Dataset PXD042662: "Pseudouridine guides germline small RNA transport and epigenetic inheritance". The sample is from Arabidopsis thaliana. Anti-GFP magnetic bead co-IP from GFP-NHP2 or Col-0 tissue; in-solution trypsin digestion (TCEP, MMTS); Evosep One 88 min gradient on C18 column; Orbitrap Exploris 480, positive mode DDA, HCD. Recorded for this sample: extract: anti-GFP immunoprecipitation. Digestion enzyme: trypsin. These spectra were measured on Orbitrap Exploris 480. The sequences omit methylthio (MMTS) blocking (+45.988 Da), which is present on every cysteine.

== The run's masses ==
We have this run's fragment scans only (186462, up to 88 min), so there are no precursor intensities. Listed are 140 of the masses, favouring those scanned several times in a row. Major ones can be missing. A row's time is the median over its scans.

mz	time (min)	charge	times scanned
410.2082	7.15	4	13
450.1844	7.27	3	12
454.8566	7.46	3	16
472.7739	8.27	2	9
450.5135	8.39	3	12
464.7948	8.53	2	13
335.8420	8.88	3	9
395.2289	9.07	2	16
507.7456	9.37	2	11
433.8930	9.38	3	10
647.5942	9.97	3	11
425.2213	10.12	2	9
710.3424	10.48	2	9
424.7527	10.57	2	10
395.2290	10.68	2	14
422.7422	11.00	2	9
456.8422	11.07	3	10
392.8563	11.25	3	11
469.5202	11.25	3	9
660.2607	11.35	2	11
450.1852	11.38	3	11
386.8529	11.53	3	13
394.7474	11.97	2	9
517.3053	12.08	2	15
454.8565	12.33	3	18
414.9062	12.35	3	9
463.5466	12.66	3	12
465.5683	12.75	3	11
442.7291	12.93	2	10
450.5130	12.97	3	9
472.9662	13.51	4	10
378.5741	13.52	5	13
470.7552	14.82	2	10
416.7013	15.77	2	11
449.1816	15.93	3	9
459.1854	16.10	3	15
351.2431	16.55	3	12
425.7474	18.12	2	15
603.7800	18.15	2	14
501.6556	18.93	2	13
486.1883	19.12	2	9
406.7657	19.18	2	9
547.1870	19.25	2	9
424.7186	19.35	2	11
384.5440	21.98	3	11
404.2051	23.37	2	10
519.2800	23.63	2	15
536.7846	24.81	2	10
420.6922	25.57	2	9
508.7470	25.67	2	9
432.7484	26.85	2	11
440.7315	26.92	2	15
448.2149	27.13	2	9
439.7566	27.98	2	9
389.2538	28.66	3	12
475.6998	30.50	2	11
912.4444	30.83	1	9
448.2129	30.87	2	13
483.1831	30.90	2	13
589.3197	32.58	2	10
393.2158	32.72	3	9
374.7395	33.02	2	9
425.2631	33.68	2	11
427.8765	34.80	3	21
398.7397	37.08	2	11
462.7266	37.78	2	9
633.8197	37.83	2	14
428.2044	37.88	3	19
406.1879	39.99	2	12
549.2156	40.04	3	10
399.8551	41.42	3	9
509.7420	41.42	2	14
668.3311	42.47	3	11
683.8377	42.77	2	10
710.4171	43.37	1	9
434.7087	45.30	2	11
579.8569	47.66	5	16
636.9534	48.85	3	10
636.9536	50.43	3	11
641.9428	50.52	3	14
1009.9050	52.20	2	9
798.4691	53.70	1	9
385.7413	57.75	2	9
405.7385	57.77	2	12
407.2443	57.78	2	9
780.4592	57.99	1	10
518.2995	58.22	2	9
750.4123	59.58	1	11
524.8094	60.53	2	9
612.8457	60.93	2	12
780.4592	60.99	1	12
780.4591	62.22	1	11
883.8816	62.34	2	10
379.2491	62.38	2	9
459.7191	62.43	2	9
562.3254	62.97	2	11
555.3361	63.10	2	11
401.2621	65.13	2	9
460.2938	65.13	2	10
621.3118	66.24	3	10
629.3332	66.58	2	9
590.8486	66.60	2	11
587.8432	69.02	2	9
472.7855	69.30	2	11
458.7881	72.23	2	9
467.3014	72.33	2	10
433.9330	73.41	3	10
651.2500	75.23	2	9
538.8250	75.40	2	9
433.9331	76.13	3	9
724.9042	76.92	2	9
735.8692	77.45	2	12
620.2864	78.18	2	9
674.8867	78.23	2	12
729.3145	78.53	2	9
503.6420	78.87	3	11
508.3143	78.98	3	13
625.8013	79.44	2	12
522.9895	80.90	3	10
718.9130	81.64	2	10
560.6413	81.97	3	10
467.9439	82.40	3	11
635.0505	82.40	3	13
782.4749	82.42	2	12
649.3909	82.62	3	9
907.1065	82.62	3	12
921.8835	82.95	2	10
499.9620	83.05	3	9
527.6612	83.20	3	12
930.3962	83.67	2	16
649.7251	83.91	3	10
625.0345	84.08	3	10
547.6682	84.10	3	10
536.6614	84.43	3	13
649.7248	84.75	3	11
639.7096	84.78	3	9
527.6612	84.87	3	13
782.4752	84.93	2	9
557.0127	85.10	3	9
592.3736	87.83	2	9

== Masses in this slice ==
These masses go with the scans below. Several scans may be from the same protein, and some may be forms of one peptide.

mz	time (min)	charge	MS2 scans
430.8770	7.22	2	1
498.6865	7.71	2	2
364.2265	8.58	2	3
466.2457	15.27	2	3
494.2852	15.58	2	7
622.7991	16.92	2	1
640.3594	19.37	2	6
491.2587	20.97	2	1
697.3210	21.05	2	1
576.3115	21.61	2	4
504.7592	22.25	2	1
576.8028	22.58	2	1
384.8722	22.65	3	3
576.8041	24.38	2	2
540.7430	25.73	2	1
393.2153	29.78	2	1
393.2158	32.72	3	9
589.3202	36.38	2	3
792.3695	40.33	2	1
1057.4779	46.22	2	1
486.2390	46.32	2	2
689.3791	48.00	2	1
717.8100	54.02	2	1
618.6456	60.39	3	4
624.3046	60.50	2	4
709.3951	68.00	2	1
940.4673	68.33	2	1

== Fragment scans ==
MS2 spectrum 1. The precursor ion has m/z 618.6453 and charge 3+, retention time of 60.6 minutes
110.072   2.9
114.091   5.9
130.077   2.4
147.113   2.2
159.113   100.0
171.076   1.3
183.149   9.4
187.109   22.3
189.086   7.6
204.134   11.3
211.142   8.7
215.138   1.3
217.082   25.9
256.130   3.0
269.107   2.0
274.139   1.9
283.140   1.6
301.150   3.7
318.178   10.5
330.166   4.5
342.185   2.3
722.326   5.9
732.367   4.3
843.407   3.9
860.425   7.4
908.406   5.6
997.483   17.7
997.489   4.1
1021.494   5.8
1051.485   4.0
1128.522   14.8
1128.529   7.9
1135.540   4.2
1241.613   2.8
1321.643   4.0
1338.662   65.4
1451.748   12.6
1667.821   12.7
Best hit: SVSELPIMHQDWLNGK
Probability: 99%
Peak labels: y1 = 147.113, y2 = 204.134, y3 = 318.178, y6 = 732.367, y7 = 860.425, y8 = 997.483, y9 = 1128.522, y10 = 1241.613, y11 = 1338.662, y12 = 1451.748, y14 = 1667.821, b2 = 187.109, b3 = 274.139, y3-NH3 = 301.150, y7-NH3 = 843.407, y11-NH3 = 1321.643, b3-H2O = 256.130, a2 = 159.113, int(LP-CO) = 183.149, int(SE-CO) = 189.086, int(LP) = 211.142, int(SE) = 217.082, int(MH) = 269.107, int(SEL) = 330.166, int(PIM) = 342.185, int(PIMHQD) = 722.326, Imm-H = 110.072

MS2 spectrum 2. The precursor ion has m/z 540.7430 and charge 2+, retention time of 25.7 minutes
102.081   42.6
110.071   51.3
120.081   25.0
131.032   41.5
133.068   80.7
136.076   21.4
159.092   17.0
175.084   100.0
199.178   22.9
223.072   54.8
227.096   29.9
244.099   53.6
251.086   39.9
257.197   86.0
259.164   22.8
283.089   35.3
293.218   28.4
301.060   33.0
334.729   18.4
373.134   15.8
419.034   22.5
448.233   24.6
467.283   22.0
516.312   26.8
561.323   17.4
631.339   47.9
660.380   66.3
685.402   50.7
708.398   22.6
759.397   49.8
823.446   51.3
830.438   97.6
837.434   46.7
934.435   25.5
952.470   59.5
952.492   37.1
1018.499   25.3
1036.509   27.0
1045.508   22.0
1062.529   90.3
Best hit: TCAQDEVLR
Probability: 90%
Source protein: F17A17.37 protein (ATHA2-1, Q9SFB1)
Peak labels: y4 = 516.312, y5 = 631.339, y6 = 759.397, y7 = 830.438

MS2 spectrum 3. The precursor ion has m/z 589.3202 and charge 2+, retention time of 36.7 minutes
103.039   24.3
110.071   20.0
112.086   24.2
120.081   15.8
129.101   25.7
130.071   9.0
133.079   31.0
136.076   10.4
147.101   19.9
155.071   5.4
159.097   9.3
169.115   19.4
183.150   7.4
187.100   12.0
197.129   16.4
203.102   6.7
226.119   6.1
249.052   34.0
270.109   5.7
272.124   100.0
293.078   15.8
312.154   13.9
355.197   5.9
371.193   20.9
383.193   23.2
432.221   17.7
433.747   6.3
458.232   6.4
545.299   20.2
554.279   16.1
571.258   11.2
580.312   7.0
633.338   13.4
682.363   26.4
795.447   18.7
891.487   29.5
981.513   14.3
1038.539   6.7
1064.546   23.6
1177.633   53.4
Best hit: (+26.02)-IGDALHIGGGNK
Probability: 80%
Source protein: Dehydrin HIRD11 (HIRD11, Q9SLJ2), if the peptide is right
Peak labels: y5 = 432.221, y6 = 545.299, y7 = 682.363, y8 = 795.447, y9(2+) = 433.747, y10 = 981.513, y11 = 1038.539, b2 = 197.129, b3 = 312.154, b4 = 383.193, b6 = 633.338, y1-H2O = 129.101, a4 = 355.197, precursor-H2O(2+) = 580.312, precursor = 1177.633, Imm-H = 110.071

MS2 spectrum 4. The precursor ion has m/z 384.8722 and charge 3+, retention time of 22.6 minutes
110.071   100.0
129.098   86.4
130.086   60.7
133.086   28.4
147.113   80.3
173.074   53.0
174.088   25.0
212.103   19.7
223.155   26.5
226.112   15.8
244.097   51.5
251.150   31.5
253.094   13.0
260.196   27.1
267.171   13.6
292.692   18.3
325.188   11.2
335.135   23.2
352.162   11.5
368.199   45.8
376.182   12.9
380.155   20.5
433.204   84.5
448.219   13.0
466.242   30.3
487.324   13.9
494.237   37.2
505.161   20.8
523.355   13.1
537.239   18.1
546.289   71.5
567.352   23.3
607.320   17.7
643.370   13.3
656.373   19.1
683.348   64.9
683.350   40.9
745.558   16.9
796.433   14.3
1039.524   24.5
Best hit: IGDALHIGGGN(+0.98)K
Probability: 98%
Source protein: Dehydrin HIRD11 (HIRD11, Q9SLJ2)
Peak labels: y1 = 147.113, y4 = 376.182, y5 = 433.204, y6 = 546.289, y7 = 683.348, y8 = 796.433, y11 = 1039.524, b6 = 607.320, y1-NH3 = 130.086, int(LH-CO) = 223.155, int(LH) = 251.150, Imm-H = 110.071

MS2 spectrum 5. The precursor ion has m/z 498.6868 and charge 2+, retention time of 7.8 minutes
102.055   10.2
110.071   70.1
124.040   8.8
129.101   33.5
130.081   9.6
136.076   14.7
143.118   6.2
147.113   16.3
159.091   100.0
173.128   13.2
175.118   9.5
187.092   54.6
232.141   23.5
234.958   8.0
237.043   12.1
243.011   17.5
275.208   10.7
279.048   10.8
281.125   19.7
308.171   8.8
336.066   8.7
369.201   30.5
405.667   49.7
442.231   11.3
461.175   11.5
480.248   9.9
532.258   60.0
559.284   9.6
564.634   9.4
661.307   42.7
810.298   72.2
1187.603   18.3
Best hit: GECEYHGR
Probability: 99%
Source protein: Defensin-like protein 204 (At3g05727, Q56XB0)
Peak labels: y1 = 175.118, y2 = 232.141, y3 = 369.201, y4 = 532.258, y5 = 661.307, y6 = 810.298, b3 = 336.066, y7-H2O(2+) = 461.175, int(EC) = 279.048, Imm-E = 102.055, Imm-H = 110.071, Imm-Y = 136.076

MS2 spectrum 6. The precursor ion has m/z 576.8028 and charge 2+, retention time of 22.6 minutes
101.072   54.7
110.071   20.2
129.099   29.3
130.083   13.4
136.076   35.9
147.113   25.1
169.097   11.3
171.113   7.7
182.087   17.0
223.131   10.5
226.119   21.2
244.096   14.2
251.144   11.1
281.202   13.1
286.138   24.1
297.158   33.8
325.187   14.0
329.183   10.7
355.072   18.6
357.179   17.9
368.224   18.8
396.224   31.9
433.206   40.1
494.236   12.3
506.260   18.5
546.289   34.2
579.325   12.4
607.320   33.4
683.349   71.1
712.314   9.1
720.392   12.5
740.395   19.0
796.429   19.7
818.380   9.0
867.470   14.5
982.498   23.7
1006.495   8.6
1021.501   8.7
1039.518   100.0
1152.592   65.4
Same neutral mass as scan 4, in a different charge state and at about the same time. The peaks in common include that scan's b6, y1, y5, y6, y7, y8 and y11.
Best hit: IGDALHIGGGN(+0.98)K
Probability: 95%
Source protein: Dehydrin HIRD11 (HIRD11, Q9SLJ2)
Peak labels: y1 = 147.113, y5 = 433.206, y6 = 546.289, y7 = 683.349, y8 = 796.429, y9 = 867.470, y10 = 982.498, y11 = 1039.518, b2 = 171.113, b3 = 286.138, b4 = 357.179, b6 = 607.320, b11 = 1006.495, y11-H2O = 1021.501, a4 = 329.183, a6 = 579.325, Imm-H = 110.071

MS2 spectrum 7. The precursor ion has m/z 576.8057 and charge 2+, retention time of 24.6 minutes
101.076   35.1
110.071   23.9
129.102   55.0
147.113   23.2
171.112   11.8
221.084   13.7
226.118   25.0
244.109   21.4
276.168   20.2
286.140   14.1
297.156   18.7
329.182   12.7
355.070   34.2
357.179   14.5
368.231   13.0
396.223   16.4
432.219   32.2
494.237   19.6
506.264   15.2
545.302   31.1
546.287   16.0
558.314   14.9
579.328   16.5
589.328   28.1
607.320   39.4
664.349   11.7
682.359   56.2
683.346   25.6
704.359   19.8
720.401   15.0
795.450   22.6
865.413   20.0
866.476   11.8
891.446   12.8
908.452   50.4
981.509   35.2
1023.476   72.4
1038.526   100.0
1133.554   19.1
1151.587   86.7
Best hit: IGDALHIGGGNK isolated at M+1
Probability: 90%
Source protein: Dehydrin HIRD11 (HIRD11, Q9SLJ2)
Peak labels: y1 = 147.113, y5 = 432.219, y6 = 545.302, y7 = 682.359, y8 = 795.450, y9 = 866.476, y10 = 981.509, y11 = 1038.526, b2 = 171.112, b3 = 286.140, b4 = 357.179, b6 = 607.320, b7 = 720.401, y1-H2O = 129.102, a4 = 329.182, a6 = 579.328, Imm-H = 110.071

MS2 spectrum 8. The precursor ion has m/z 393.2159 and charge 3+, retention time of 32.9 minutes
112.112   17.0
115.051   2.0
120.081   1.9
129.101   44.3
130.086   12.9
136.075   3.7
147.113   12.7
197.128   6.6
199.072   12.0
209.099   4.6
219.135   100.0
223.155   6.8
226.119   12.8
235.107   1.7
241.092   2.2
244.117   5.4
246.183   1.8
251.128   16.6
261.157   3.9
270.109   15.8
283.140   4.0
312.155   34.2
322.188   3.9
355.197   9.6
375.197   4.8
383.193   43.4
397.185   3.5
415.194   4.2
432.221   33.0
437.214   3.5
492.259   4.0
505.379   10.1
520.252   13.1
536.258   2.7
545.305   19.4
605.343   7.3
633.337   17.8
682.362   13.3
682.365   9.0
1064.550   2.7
Best hit: (+26.02)-IGDALHIGGGNK
Probability: 90%
Source protein: Dehydrin HIRD11 (HIRD11, Q9SLJ2)
Peak labels: y1 = 147.113, y2 = 261.157, y4 = 375.197, y5 = 432.221, y6 = 545.305, y7 = 682.362, b2 = 197.128, b3 = 312.155, b4 = 383.193, b6 = 633.337, y1-H2O = 129.101, y1-NH3 = 130.086, y5-NH3 = 415.194, a1 = 112.112, a4 = 355.197, a6 = 605.343, int(GG) = 115.051, int(ALH) = 322.188, int(DALH) = 437.214

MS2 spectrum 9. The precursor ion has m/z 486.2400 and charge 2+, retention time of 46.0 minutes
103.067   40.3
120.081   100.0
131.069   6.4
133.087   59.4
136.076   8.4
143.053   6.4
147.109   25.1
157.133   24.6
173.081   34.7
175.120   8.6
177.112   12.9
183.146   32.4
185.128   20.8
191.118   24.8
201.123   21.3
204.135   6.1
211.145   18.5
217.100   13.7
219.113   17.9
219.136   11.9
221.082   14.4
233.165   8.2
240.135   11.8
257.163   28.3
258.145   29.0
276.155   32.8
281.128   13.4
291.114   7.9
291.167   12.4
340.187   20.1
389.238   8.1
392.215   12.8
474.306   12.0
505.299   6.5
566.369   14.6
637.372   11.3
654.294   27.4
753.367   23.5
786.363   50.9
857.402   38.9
Best hit: FAVCLTSGK
Probability: 99%
Source protein: Peptidase A1 domain-containing protein (C24_LOCUS274, A0A5S9SDS5)
Peak labels: y2 = 204.135, y3 = 291.167, y4 = 392.215, y5 = 505.299, y6 = 654.294, y7 = 753.367, b2 = 219.113, a2 = 191.118, Imm-F = 120.081

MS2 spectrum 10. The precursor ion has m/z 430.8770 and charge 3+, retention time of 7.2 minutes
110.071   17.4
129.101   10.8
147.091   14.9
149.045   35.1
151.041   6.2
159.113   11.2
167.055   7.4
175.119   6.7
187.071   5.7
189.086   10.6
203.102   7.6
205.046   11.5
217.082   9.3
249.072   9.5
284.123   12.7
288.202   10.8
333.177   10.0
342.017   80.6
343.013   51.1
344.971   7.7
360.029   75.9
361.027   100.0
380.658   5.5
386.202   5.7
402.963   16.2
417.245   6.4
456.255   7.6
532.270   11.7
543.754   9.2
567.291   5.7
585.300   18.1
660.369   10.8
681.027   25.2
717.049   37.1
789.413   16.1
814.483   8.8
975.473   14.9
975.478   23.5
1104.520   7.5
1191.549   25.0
Best hit: VSEGEEKDELR
Probability: 99%
Source protein: Transducin/WD40 repeat-like superfamily protein (At1g29320, A0A1P8AW47)
Peak labels: y1 = 175.119, y2 = 288.202, y3 = 417.245, y4 = 532.270, y5 = 660.369, y6 = 789.413, y8 = 975.473, y9 = 1104.520, y10 = 1191.549, y6-H2O(2+) = 386.202, y9-H2O(2+) = 543.754, a2 = 159.113

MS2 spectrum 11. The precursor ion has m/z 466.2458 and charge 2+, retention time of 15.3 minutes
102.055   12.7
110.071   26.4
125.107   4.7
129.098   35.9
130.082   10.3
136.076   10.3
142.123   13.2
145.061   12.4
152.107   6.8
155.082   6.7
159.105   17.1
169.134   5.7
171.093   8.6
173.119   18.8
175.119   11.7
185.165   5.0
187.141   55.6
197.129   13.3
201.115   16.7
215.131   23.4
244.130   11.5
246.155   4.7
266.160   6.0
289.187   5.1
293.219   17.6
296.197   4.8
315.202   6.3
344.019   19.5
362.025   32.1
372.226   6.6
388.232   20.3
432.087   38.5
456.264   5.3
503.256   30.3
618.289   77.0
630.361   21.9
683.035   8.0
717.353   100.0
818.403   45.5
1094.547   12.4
Best hit: LTVDDAAAR
Probability: 99%
Source protein: Protein SRC2 homolog (SRC2, O04023)
Peak labels: y1 = 175.119, y2 = 246.155, y4 = 388.232, y5 = 503.256, y6 = 618.289, y7 = 717.353, y8 = 818.403, b2-H2O = 197.129, b3-H2O = 296.197, a2 = 187.141

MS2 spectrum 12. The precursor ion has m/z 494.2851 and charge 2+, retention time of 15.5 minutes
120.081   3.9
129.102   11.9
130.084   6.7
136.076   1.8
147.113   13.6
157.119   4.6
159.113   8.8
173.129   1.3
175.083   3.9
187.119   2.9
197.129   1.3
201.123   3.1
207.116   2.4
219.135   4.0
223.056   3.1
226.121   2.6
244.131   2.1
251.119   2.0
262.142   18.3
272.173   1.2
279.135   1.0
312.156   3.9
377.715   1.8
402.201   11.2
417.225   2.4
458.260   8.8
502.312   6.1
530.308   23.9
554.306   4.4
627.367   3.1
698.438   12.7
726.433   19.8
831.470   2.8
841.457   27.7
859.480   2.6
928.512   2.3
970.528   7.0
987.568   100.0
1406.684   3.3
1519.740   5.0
Best hit: RPYIPVDK
Probability: 99%
Source protein: ATP synthase gamma chain 1, chloroplastic (ATPC1, Q01908)
Peak labels: y1 = 147.113, y2 = 262.142, y4 = 458.260, y7 = 831.470, b3 = 417.225, b4 = 530.308, b5 = 627.367, b6 = 726.433, b7 = 841.457, y1-H2O = 129.102, y2-H2O = 244.131, a4 = 502.312, a6 = 698.438, precursor = 987.568, int(PVD) = 312.156, Imm-Y = 136.076

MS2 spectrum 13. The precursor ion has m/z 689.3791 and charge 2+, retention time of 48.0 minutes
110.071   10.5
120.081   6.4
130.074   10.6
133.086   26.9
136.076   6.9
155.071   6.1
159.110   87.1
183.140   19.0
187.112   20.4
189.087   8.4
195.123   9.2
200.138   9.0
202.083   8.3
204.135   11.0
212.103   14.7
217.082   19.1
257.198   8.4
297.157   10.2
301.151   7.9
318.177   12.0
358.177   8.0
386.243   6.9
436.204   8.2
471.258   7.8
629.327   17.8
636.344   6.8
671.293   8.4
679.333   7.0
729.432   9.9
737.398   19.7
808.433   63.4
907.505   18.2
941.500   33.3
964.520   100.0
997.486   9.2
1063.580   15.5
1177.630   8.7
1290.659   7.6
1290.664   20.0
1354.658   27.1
Best hit: ISNVGVATSLNFR
Probability: 99%
Source protein: At4g22010 (SKS4, O65449)
Peak labels: y5 = 636.344, y6 = 737.398, y7 = 808.433, y8 = 907.505, y9 = 964.520, y10 = 1063.580, y11 = 1177.630, b5 = 471.258, b3-H2O = 297.157, int(SNV) = 301.151, Imm-F = 120.081

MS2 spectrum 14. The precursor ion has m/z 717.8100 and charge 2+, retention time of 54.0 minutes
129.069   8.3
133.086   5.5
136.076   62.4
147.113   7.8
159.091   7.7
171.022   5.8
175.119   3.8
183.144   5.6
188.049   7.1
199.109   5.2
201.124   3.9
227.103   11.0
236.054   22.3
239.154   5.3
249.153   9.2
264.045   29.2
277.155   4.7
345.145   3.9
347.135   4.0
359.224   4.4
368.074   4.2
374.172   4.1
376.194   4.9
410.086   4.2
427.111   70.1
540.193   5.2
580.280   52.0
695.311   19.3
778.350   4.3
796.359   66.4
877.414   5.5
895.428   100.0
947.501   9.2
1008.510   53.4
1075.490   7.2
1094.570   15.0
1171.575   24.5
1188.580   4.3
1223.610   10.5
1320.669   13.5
Best hit: NCYIVTDGFSGGR
Probability: 99%
Source protein: Calcium sensing receptor, chloroplastic (CAS, Q9FN48)
Peak labels: y1 = 175.119, y4 = 376.194, y6 = 580.280, y7 = 695.311, y8 = 796.359, y9 = 895.428, y10 = 1008.510, y11 = 1171.575, b2 = 264.045, b3 = 427.111, b4 = 540.193, y8-H2O = 778.350, y9-H2O = 877.414, b3-NH3 = 410.086, a2 = 236.054, int(VT) = 201.124, int(YI) = 277.155, Imm-Y = 136.076

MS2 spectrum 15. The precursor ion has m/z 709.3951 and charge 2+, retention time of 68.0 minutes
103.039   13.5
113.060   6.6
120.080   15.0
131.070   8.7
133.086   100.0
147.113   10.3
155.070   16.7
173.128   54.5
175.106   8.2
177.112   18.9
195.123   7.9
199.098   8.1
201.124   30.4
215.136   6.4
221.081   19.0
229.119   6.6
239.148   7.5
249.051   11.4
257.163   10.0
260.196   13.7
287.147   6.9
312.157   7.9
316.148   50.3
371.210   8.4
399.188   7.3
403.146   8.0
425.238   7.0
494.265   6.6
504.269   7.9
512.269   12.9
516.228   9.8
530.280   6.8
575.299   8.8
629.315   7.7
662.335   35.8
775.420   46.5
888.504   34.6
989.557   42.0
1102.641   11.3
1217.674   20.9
Best hit: SLDLTIISAEDLK
Probability: 99%
Source protein: Protein SRC2 homolog (SRC2, O04023)
Peak labels: y1 = 147.113, y2 = 260.196, y4 = 504.269, y5 = 575.299, y6 = 662.335, y7 = 775.420, y8 = 888.504, y9 = 989.557, y10 = 1102.641, y11 = 1217.674, b2 = 201.124, b3 = 316.148, b5 = 530.280, b5-H2O = 512.269, a2 = 173.128, int(LD) = 229.119, int(SAED) = 403.146

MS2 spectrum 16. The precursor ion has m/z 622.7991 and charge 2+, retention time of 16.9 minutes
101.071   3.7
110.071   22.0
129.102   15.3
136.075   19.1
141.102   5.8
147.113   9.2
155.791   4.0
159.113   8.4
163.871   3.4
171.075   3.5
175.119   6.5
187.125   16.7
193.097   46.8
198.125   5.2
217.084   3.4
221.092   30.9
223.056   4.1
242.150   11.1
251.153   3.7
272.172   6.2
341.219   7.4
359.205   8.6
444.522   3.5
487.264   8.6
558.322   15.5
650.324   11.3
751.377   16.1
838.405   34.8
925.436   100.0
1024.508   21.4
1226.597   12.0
Best hit: GYVSSTYQSPR
Probability: 99%
Source protein: Peptidase A1 domain-containing protein (C24_LOCUS274, A0A5S9SDS5)
Peak labels: y1 = 175.119, y2 = 272.172, y3 = 359.205, y4 = 487.264, y5 = 650.324, y6 = 751.377, y7 = 838.405, y8 = 925.436, y9 = 1024.508, b2 = 221.092, a2 = 193.097, Imm-Q = 101.071, Imm-Y = 136.075

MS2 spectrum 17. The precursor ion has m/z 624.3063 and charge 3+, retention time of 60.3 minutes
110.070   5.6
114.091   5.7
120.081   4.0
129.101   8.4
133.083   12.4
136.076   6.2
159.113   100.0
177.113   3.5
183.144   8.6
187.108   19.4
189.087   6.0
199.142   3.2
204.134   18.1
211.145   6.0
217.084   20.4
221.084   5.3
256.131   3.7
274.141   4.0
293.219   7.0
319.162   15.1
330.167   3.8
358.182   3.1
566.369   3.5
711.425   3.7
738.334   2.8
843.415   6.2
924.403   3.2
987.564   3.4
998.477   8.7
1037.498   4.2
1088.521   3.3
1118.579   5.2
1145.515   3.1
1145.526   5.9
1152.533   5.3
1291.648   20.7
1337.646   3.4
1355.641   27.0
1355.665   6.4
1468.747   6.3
Compared with scan 1, the neutral mass is about 16.98 Da heavier. Shared peaks include scan 1's b2, b3 and y2. Moved by the same mass: that scan's y9 to 1145.515, y11 to 1355.641, y12 to 1468.747.
Best hit: SVSELPIM(+15.99)HQDWLN(+0.98)GK
Probability: 98%
Peak labels: y2 = 204.134, y3 = 319.162, y8 = 998.477, y9 = 1145.515, y11 = 1355.641, y12 = 1468.747, b2 = 187.108, b3 = 274.141, y1-H2O = 129.101, y7-H2O = 843.415, y11-CH4SO = 1291.648, y11-H2O = 1337.646, b3-H2O = 256.131, a2 = 159.113, int(SE-CO) = 189.087, int(LP) = 211.145, int(SE) = 217.084, int(SEL) = 330.167, int(PIM(+15.99)) = 358.182, Imm-H = 110.070

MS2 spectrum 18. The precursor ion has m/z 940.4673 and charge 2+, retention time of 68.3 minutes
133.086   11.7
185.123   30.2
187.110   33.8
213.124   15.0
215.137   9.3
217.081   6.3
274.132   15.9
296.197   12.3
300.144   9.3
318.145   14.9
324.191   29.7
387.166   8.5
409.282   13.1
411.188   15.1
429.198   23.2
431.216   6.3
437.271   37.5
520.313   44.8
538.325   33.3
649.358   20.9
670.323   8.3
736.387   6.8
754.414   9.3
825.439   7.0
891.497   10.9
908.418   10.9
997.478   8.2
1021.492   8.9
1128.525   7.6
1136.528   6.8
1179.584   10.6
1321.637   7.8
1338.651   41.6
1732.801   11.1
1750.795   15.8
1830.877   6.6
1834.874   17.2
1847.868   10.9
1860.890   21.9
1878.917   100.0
Best hit: (+26.02)-SVSELPIMHQDWLNGK
Probability: 30%
Peak labels: y8 = 997.478, y9 = 1128.525, y11 = 1338.651, b2 = 213.124, b4 = 429.198, y2-NH3 = 187.110, y11-NH3 = 1321.637, b4-H2O = 411.188

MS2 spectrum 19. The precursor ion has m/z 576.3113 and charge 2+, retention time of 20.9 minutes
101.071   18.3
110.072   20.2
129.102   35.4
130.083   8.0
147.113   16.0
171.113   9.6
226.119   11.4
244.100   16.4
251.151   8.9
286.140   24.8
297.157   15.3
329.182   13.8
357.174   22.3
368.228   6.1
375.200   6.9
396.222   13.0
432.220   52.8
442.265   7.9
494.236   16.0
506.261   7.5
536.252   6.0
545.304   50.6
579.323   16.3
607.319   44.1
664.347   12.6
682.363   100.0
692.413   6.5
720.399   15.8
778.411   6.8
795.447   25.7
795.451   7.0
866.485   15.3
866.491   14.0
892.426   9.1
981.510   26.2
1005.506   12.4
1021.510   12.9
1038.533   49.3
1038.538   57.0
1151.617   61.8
Compared with scan 6, this peptide measures about 0.98 Da lighter. The peaks in common include scan 6's b2, b3, b4, b6 and y1. Moved by the same mass: scan 6's b11 to 1005.506, y5 to 432.220, y6 to 545.304, y7 to 682.363, y8 to 795.447.
Best hit: IGDALHIGGGNK
Probability: 99%
Source protein: Dehydrin HIRD11 (HIRD11, Q9SLJ2)
Peak labels: y1 = 147.113, y4 = 375.200, y5 = 432.220, y6 = 545.304, y7 = 682.363, y8 = 795.447, y9 = 866.485, y10 = 981.510, y11 = 1038.533, b2 = 171.113, b3 = 286.140, b4 = 357.174, b6 = 607.319, b7 = 720.399, b11 = 1005.506, y1-H2O = 129.102, y11-NH3 = 1021.510, a4 = 329.182, a6 = 579.323, a7 = 692.413, precursor = 1151.617, int(LH) = 251.151, Imm-H = 110.072

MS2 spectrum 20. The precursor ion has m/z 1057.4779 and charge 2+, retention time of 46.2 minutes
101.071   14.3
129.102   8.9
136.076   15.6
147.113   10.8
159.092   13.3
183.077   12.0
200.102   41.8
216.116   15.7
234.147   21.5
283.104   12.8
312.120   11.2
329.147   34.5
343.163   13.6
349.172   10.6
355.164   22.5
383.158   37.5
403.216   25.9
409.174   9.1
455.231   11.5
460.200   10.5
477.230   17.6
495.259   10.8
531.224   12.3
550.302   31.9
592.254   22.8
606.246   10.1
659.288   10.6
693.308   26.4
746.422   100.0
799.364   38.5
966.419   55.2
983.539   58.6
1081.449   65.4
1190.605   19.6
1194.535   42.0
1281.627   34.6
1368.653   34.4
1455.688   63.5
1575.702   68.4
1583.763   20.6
Best hit: AQEAMQSSGFDSEPVFNAAK
Probability: 90%
Source protein: Calcium sensing receptor, chloroplastic (CAS, Q9FN48)
Peak labels: y1 = 147.113, y5 = 550.302, y7 = 746.422, y12 = 1281.627, y13 = 1368.653, y14 = 1455.688, y15 = 1583.763, b2 = 200.102, b3 = 329.147, b5 = 531.224, b6 = 659.288, y1-H2O = 129.102, b2-NH3 = 183.077, b3-NH3 = 312.120, b4-NH3 = 383.158, Imm-Q = 101.071

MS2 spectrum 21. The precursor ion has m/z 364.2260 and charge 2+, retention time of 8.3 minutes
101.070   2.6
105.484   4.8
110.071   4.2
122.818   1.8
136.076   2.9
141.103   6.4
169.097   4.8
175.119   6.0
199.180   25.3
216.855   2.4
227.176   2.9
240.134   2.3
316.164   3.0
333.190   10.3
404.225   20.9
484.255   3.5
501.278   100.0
Best hit: IIPAASR
Probability: 95%
Source protein: Calcium sensing receptor, chloroplastic (CAS, Q9FN48)
Peak labels: y1 = 175.119, y3 = 333.190, y4 = 404.225, y5 = 501.278, b2 = 227.176, y3-NH3 = 316.164, y5-NH3 = 484.255, a2 = 199.180, int(PA-CO) = 141.103, int(PA) = 169.097, int(PAA) = 240.134

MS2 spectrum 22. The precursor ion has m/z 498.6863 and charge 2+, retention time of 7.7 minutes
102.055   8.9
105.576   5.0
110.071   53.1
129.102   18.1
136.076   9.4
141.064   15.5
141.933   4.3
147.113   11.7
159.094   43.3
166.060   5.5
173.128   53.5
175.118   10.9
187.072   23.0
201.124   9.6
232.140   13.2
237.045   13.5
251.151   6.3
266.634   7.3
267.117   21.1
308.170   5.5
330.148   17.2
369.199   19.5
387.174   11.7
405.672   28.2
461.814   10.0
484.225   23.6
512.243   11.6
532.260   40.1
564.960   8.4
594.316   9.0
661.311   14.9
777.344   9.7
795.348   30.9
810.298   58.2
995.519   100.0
Same precursor as scan 5 and at about the same time. The peaks in common include that scan's y1, y2, y3, y4, y5 and y6.
Best hit: GECEYHGR
Probability: 99%
Source protein: Defensin-like protein 204 (At3g05727, Q56XB0)
Peak labels: y1 = 175.118, y2 = 232.140, y3 = 369.199, y4 = 532.260, y4(2+) = 266.634, y5 = 661.311, y6 = 810.298, b2 = 187.072, Imm-E = 102.055, Imm-H = 110.071, Imm-Y = 136.076

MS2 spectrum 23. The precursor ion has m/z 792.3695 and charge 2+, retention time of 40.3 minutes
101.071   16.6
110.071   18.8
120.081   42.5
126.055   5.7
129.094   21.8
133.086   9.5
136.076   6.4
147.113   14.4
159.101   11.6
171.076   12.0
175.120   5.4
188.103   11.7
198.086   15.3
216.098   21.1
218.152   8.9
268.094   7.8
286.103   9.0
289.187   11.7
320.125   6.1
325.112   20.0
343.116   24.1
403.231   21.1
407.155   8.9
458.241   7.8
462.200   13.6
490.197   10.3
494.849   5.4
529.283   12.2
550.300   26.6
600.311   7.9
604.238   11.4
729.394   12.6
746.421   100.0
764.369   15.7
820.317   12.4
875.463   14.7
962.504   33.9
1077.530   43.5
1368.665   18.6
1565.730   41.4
Compared with scan 20, this peptide measures about 530.22 Da lighter. The peaks in common include that scan's y1, y5, y7 and y13.
Best hit: QSSGFDSEPVFNAAK
Probability: 99%
Source protein: Calcium sensing receptor, chloroplastic (CAS, Q9FN48)
Peak labels: y1 = 147.113, y2 = 218.152, y3 = 289.187, y4 = 403.231, y5 = 550.300, y7 = 746.421, y8 = 875.463, y9 = 962.504, y10 = 1077.530, y13 = 1368.665, b2 = 216.098, y7-NH3 = 729.394, b2-H2O = 198.086, b3-NH3 = 286.103, b5-NH3 = 490.197, b6-H2O = 604.238, b8-H2O = 820.317, a1 = 101.071, a2 = 188.103, int(GFD) = 320.125, int(SGFD) = 407.155, int(PVFN) = 458.241, Imm-F = 120.081

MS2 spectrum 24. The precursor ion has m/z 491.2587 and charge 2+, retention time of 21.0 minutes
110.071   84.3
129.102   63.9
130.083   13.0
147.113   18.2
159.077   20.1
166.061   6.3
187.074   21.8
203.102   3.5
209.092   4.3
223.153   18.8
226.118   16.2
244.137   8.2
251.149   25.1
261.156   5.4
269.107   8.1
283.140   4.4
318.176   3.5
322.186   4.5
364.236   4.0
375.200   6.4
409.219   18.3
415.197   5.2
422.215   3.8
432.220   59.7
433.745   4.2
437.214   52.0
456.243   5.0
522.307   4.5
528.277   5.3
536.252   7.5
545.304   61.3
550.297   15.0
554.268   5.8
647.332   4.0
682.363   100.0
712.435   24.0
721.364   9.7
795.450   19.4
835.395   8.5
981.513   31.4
Against scan 19, this peptide measures about 170.11 Da lighter. Recurring here: that scan's y1, y4, y5, y6, y7 and y8. Shifted by that mass: scan 19's b4 to 187.074 (b2 here), b6 to 437.214 (b4 here), b7 to 550.297 (b5 here).
Best hit: DALHIGGGNK
Probability: 99%
Source protein: Dehydrin HIRD11 (HIRD11, Q9SLJ2)
Peak labels: y1 = 147.113, y2 = 261.156, y3 = 318.176, y4 = 375.200, y5 = 432.220, y6 = 545.304, y7 = 682.363, y8 = 795.450, y9(2+) = 433.745, b2 = 187.074, b4 = 437.214, b5 = 550.297, b8 = 721.364, y1-H2O = 129.102, y5-NH3 = 415.197, y6-NH3 = 528.277, a2 = 159.077, a4 = 409.219, a5 = 522.307, precursor = 981.513, int(LH) = 251.149, int(ALH) = 322.186, int(LHI) = 364.236, Imm-H = 110.071

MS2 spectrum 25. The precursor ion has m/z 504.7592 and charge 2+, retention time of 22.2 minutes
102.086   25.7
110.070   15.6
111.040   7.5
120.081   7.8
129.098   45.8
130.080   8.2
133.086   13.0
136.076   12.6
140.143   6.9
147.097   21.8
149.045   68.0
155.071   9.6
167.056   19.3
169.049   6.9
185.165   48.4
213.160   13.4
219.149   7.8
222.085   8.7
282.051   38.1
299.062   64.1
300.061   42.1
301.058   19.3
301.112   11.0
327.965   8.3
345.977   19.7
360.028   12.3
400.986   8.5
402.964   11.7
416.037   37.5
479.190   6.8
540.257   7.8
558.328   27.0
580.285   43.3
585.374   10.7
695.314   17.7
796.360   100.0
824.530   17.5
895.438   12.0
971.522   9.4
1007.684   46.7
Relative to scan 14, the neutral mass is about 426.10 Da lighter. The peaks in common include that scan's y6, y7, y8 and y9.
Best hit: IVTDGFSGGR
Probability: 90%
Source protein: Calcium sensing receptor, chloroplastic (CAS, Q9FN48)
Peak labels: y6 = 580.285, y7 = 695.314, y8 = 796.360, y9 = 895.438, b2 = 213.160, a2 = 185.165, Imm-F = 120.081

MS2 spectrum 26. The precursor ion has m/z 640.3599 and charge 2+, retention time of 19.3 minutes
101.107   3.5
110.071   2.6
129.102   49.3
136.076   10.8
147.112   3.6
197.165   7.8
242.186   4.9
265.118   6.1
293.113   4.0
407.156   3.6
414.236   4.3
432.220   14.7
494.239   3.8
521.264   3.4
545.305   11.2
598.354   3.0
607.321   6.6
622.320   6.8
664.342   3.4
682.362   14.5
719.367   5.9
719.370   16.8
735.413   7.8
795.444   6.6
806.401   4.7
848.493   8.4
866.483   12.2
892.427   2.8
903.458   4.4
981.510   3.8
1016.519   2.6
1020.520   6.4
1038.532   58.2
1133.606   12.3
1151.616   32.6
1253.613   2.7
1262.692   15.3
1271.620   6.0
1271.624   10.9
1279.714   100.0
Against scan 19, this peptide measures about 128.10 Da heavier. Shared peaks include that scan's y1, y5, y6, y7, y8, y9, y10 and y11. Moved by the same mass: that scan's b3 to 414.236 (b4 here), b6 to 735.413 (b7 here), b7 to 848.493 (b8 here), b11 to 1133.606 (b12 here).
Best hit: KIGDALHIGGGNK
Probability: 99%
Source protein: Dehydrin HIRD11 (HIRD11, Q9SLJ2)
Peak labels: y1 = 147.112, y5 = 432.220, y6 = 545.305, y7 = 682.362, y8 = 795.444, y9 = 866.483, y10 = 981.510, y11 = 1038.532, y12 = 1151.616, b2 = 242.186, b4 = 414.236, b6 = 598.354, b7 = 735.413, b8 = 848.493, b12 = 1133.606, y1-H2O = 129.102, y11-H2O = 1020.520, a1 = 101.107, precursor = 1279.714, Imm-H = 110.071

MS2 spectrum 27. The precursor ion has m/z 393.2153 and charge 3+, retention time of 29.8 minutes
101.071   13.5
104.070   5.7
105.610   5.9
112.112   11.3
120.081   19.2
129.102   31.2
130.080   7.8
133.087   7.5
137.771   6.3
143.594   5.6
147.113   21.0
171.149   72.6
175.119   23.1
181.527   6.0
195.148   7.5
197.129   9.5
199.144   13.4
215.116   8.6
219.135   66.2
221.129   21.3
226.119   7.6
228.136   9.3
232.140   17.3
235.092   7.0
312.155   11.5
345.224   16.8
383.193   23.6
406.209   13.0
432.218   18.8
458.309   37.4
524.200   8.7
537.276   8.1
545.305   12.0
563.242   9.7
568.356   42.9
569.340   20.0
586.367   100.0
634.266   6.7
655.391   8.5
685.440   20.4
Best hit: (+26.02)-IGDALHIGGGNK
Probability: 40%
Source protein: Dehydrin HIRD11 (HIRD11, Q9SLJ2), if the peptide is right
Peak labels: y1 = 147.113, y5 = 432.218, y6 = 545.305, b2 = 197.129, b3 = 312.155, b4 = 383.193, y1-H2O = 129.102, a1 = 112.112

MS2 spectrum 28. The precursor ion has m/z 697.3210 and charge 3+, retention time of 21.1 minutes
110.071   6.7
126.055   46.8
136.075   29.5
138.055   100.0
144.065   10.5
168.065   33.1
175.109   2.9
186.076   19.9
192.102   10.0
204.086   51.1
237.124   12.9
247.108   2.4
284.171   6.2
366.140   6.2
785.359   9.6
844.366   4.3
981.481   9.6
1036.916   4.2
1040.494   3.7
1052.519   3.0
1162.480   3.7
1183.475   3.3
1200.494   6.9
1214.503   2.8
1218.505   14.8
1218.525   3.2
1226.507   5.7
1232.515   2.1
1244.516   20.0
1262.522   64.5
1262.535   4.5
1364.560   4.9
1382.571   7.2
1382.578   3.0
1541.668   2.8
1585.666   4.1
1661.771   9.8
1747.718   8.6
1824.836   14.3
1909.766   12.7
Best hit: YTYGSSSGPHAPVPSAMDHK isolated at M+1
Probability: 90%
Source protein: Protein SRC2 homolog (SRC2, O04023)
Peak labels: y2 = 284.171, y7 = 785.359, y9 = 981.481, y10 = 1052.519, y17 = 1661.771, y18 = 1824.836, b2-H2O = 247.108, a2 = 237.124, Imm-H = 110.071, Imm-Y = 136.075

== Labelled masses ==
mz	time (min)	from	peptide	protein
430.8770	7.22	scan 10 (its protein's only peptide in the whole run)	VSEGEEKDELR	Transducin/WD40 repeat-like superfamily protein (A0A1P8AW47) (rests on one peptide)
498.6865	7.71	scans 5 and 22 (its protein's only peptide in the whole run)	GECEYHGR	At3g05727 (rests on one peptide)
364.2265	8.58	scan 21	IIPAASR	CAS
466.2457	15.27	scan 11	LTVDDAAAR	SRC2
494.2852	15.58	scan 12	RPYIPVDK	ATPC1
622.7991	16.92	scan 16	GYVSSTYQSPR	Peptidase A1 domain-containing protein (A0A5S9SDS5)
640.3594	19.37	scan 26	KIGDALHIGGGNK	HIRD11
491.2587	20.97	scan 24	DALHIGGGNK	HIRD11
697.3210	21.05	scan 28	YTYGSSSGPHAPVPSAMDHK isolated at M+1	SRC2
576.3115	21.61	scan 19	IGDALHIGGGNK	HIRD11
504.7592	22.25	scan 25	IVTDGFSGGR	CAS
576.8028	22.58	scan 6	IGDALHIGGGN(+0.98)K	HIRD11
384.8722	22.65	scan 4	IGDALHIGGGN(+0.98)K	HIRD11
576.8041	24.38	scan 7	IGDALHIGGGNK isolated at M+1	HIRD11
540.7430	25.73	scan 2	TCAQDEVLR	ATHA2-1
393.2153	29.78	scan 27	(+26.02)-IGDALHIGGGNK (only a guess)	HIRD11, if the peptide is right
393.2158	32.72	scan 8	(+26.02)-IGDALHIGGGNK	HIRD11
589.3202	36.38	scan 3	(+26.02)-IGDALHIGGGNK (uncertain)	HIRD11, if the peptide is right
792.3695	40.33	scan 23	QSSGFDSEPVFNAAK	CAS
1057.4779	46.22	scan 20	AQEAMQSSGFDSEPVFNAAK	CAS
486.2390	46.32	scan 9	FAVCLTSGK	Peptidase A1 domain-containing protein (A0A5S9SDS5)
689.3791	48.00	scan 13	ISNVGVATSLNFR	SKS4
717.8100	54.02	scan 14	NCYIVTDGFSGGR	CAS
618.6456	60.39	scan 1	SVSELPIMHQDWLNGK	-
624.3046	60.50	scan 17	SVSELPIM(+15.99)HQDWLN(+0.98)GK	-
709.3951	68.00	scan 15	SLDLTIISAEDLK	SRC2
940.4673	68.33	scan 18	(+26.02)-SVSELPIMHQDWLNGK (only a guess)	-

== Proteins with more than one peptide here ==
- Scans 4, 6, 7, 8, 19, 24 and 26: 3 peptides of Dehydrin HIRD11 (HIRD11, Q9SLJ2). These scans cover residues 7-19 of its 98 residues. Scans 3 and 27 may belong here too.
- Scans 9 and 16: 2 peptides of Peptidase A1 domain-containing protein (C24_LOCUS274, A0A5S9SDS5). These scans cover residues 75-85 and 200-208 of its 433 residues.
- Scans 11, 15 and 28: 3 peptides of Protein SRC2 homolog (SRC2, O04023). These scans cover residues 5-17, 61-69 and 138-157 of its 324 residues.
- Scans 14, 20, 21, 23 and 25: 5 peptides of Calcium sensing receptor, chloroplastic (CAS, Q9FN48). These scans cover residues 135-154, 329-341 and 366-372 of its 387 residues.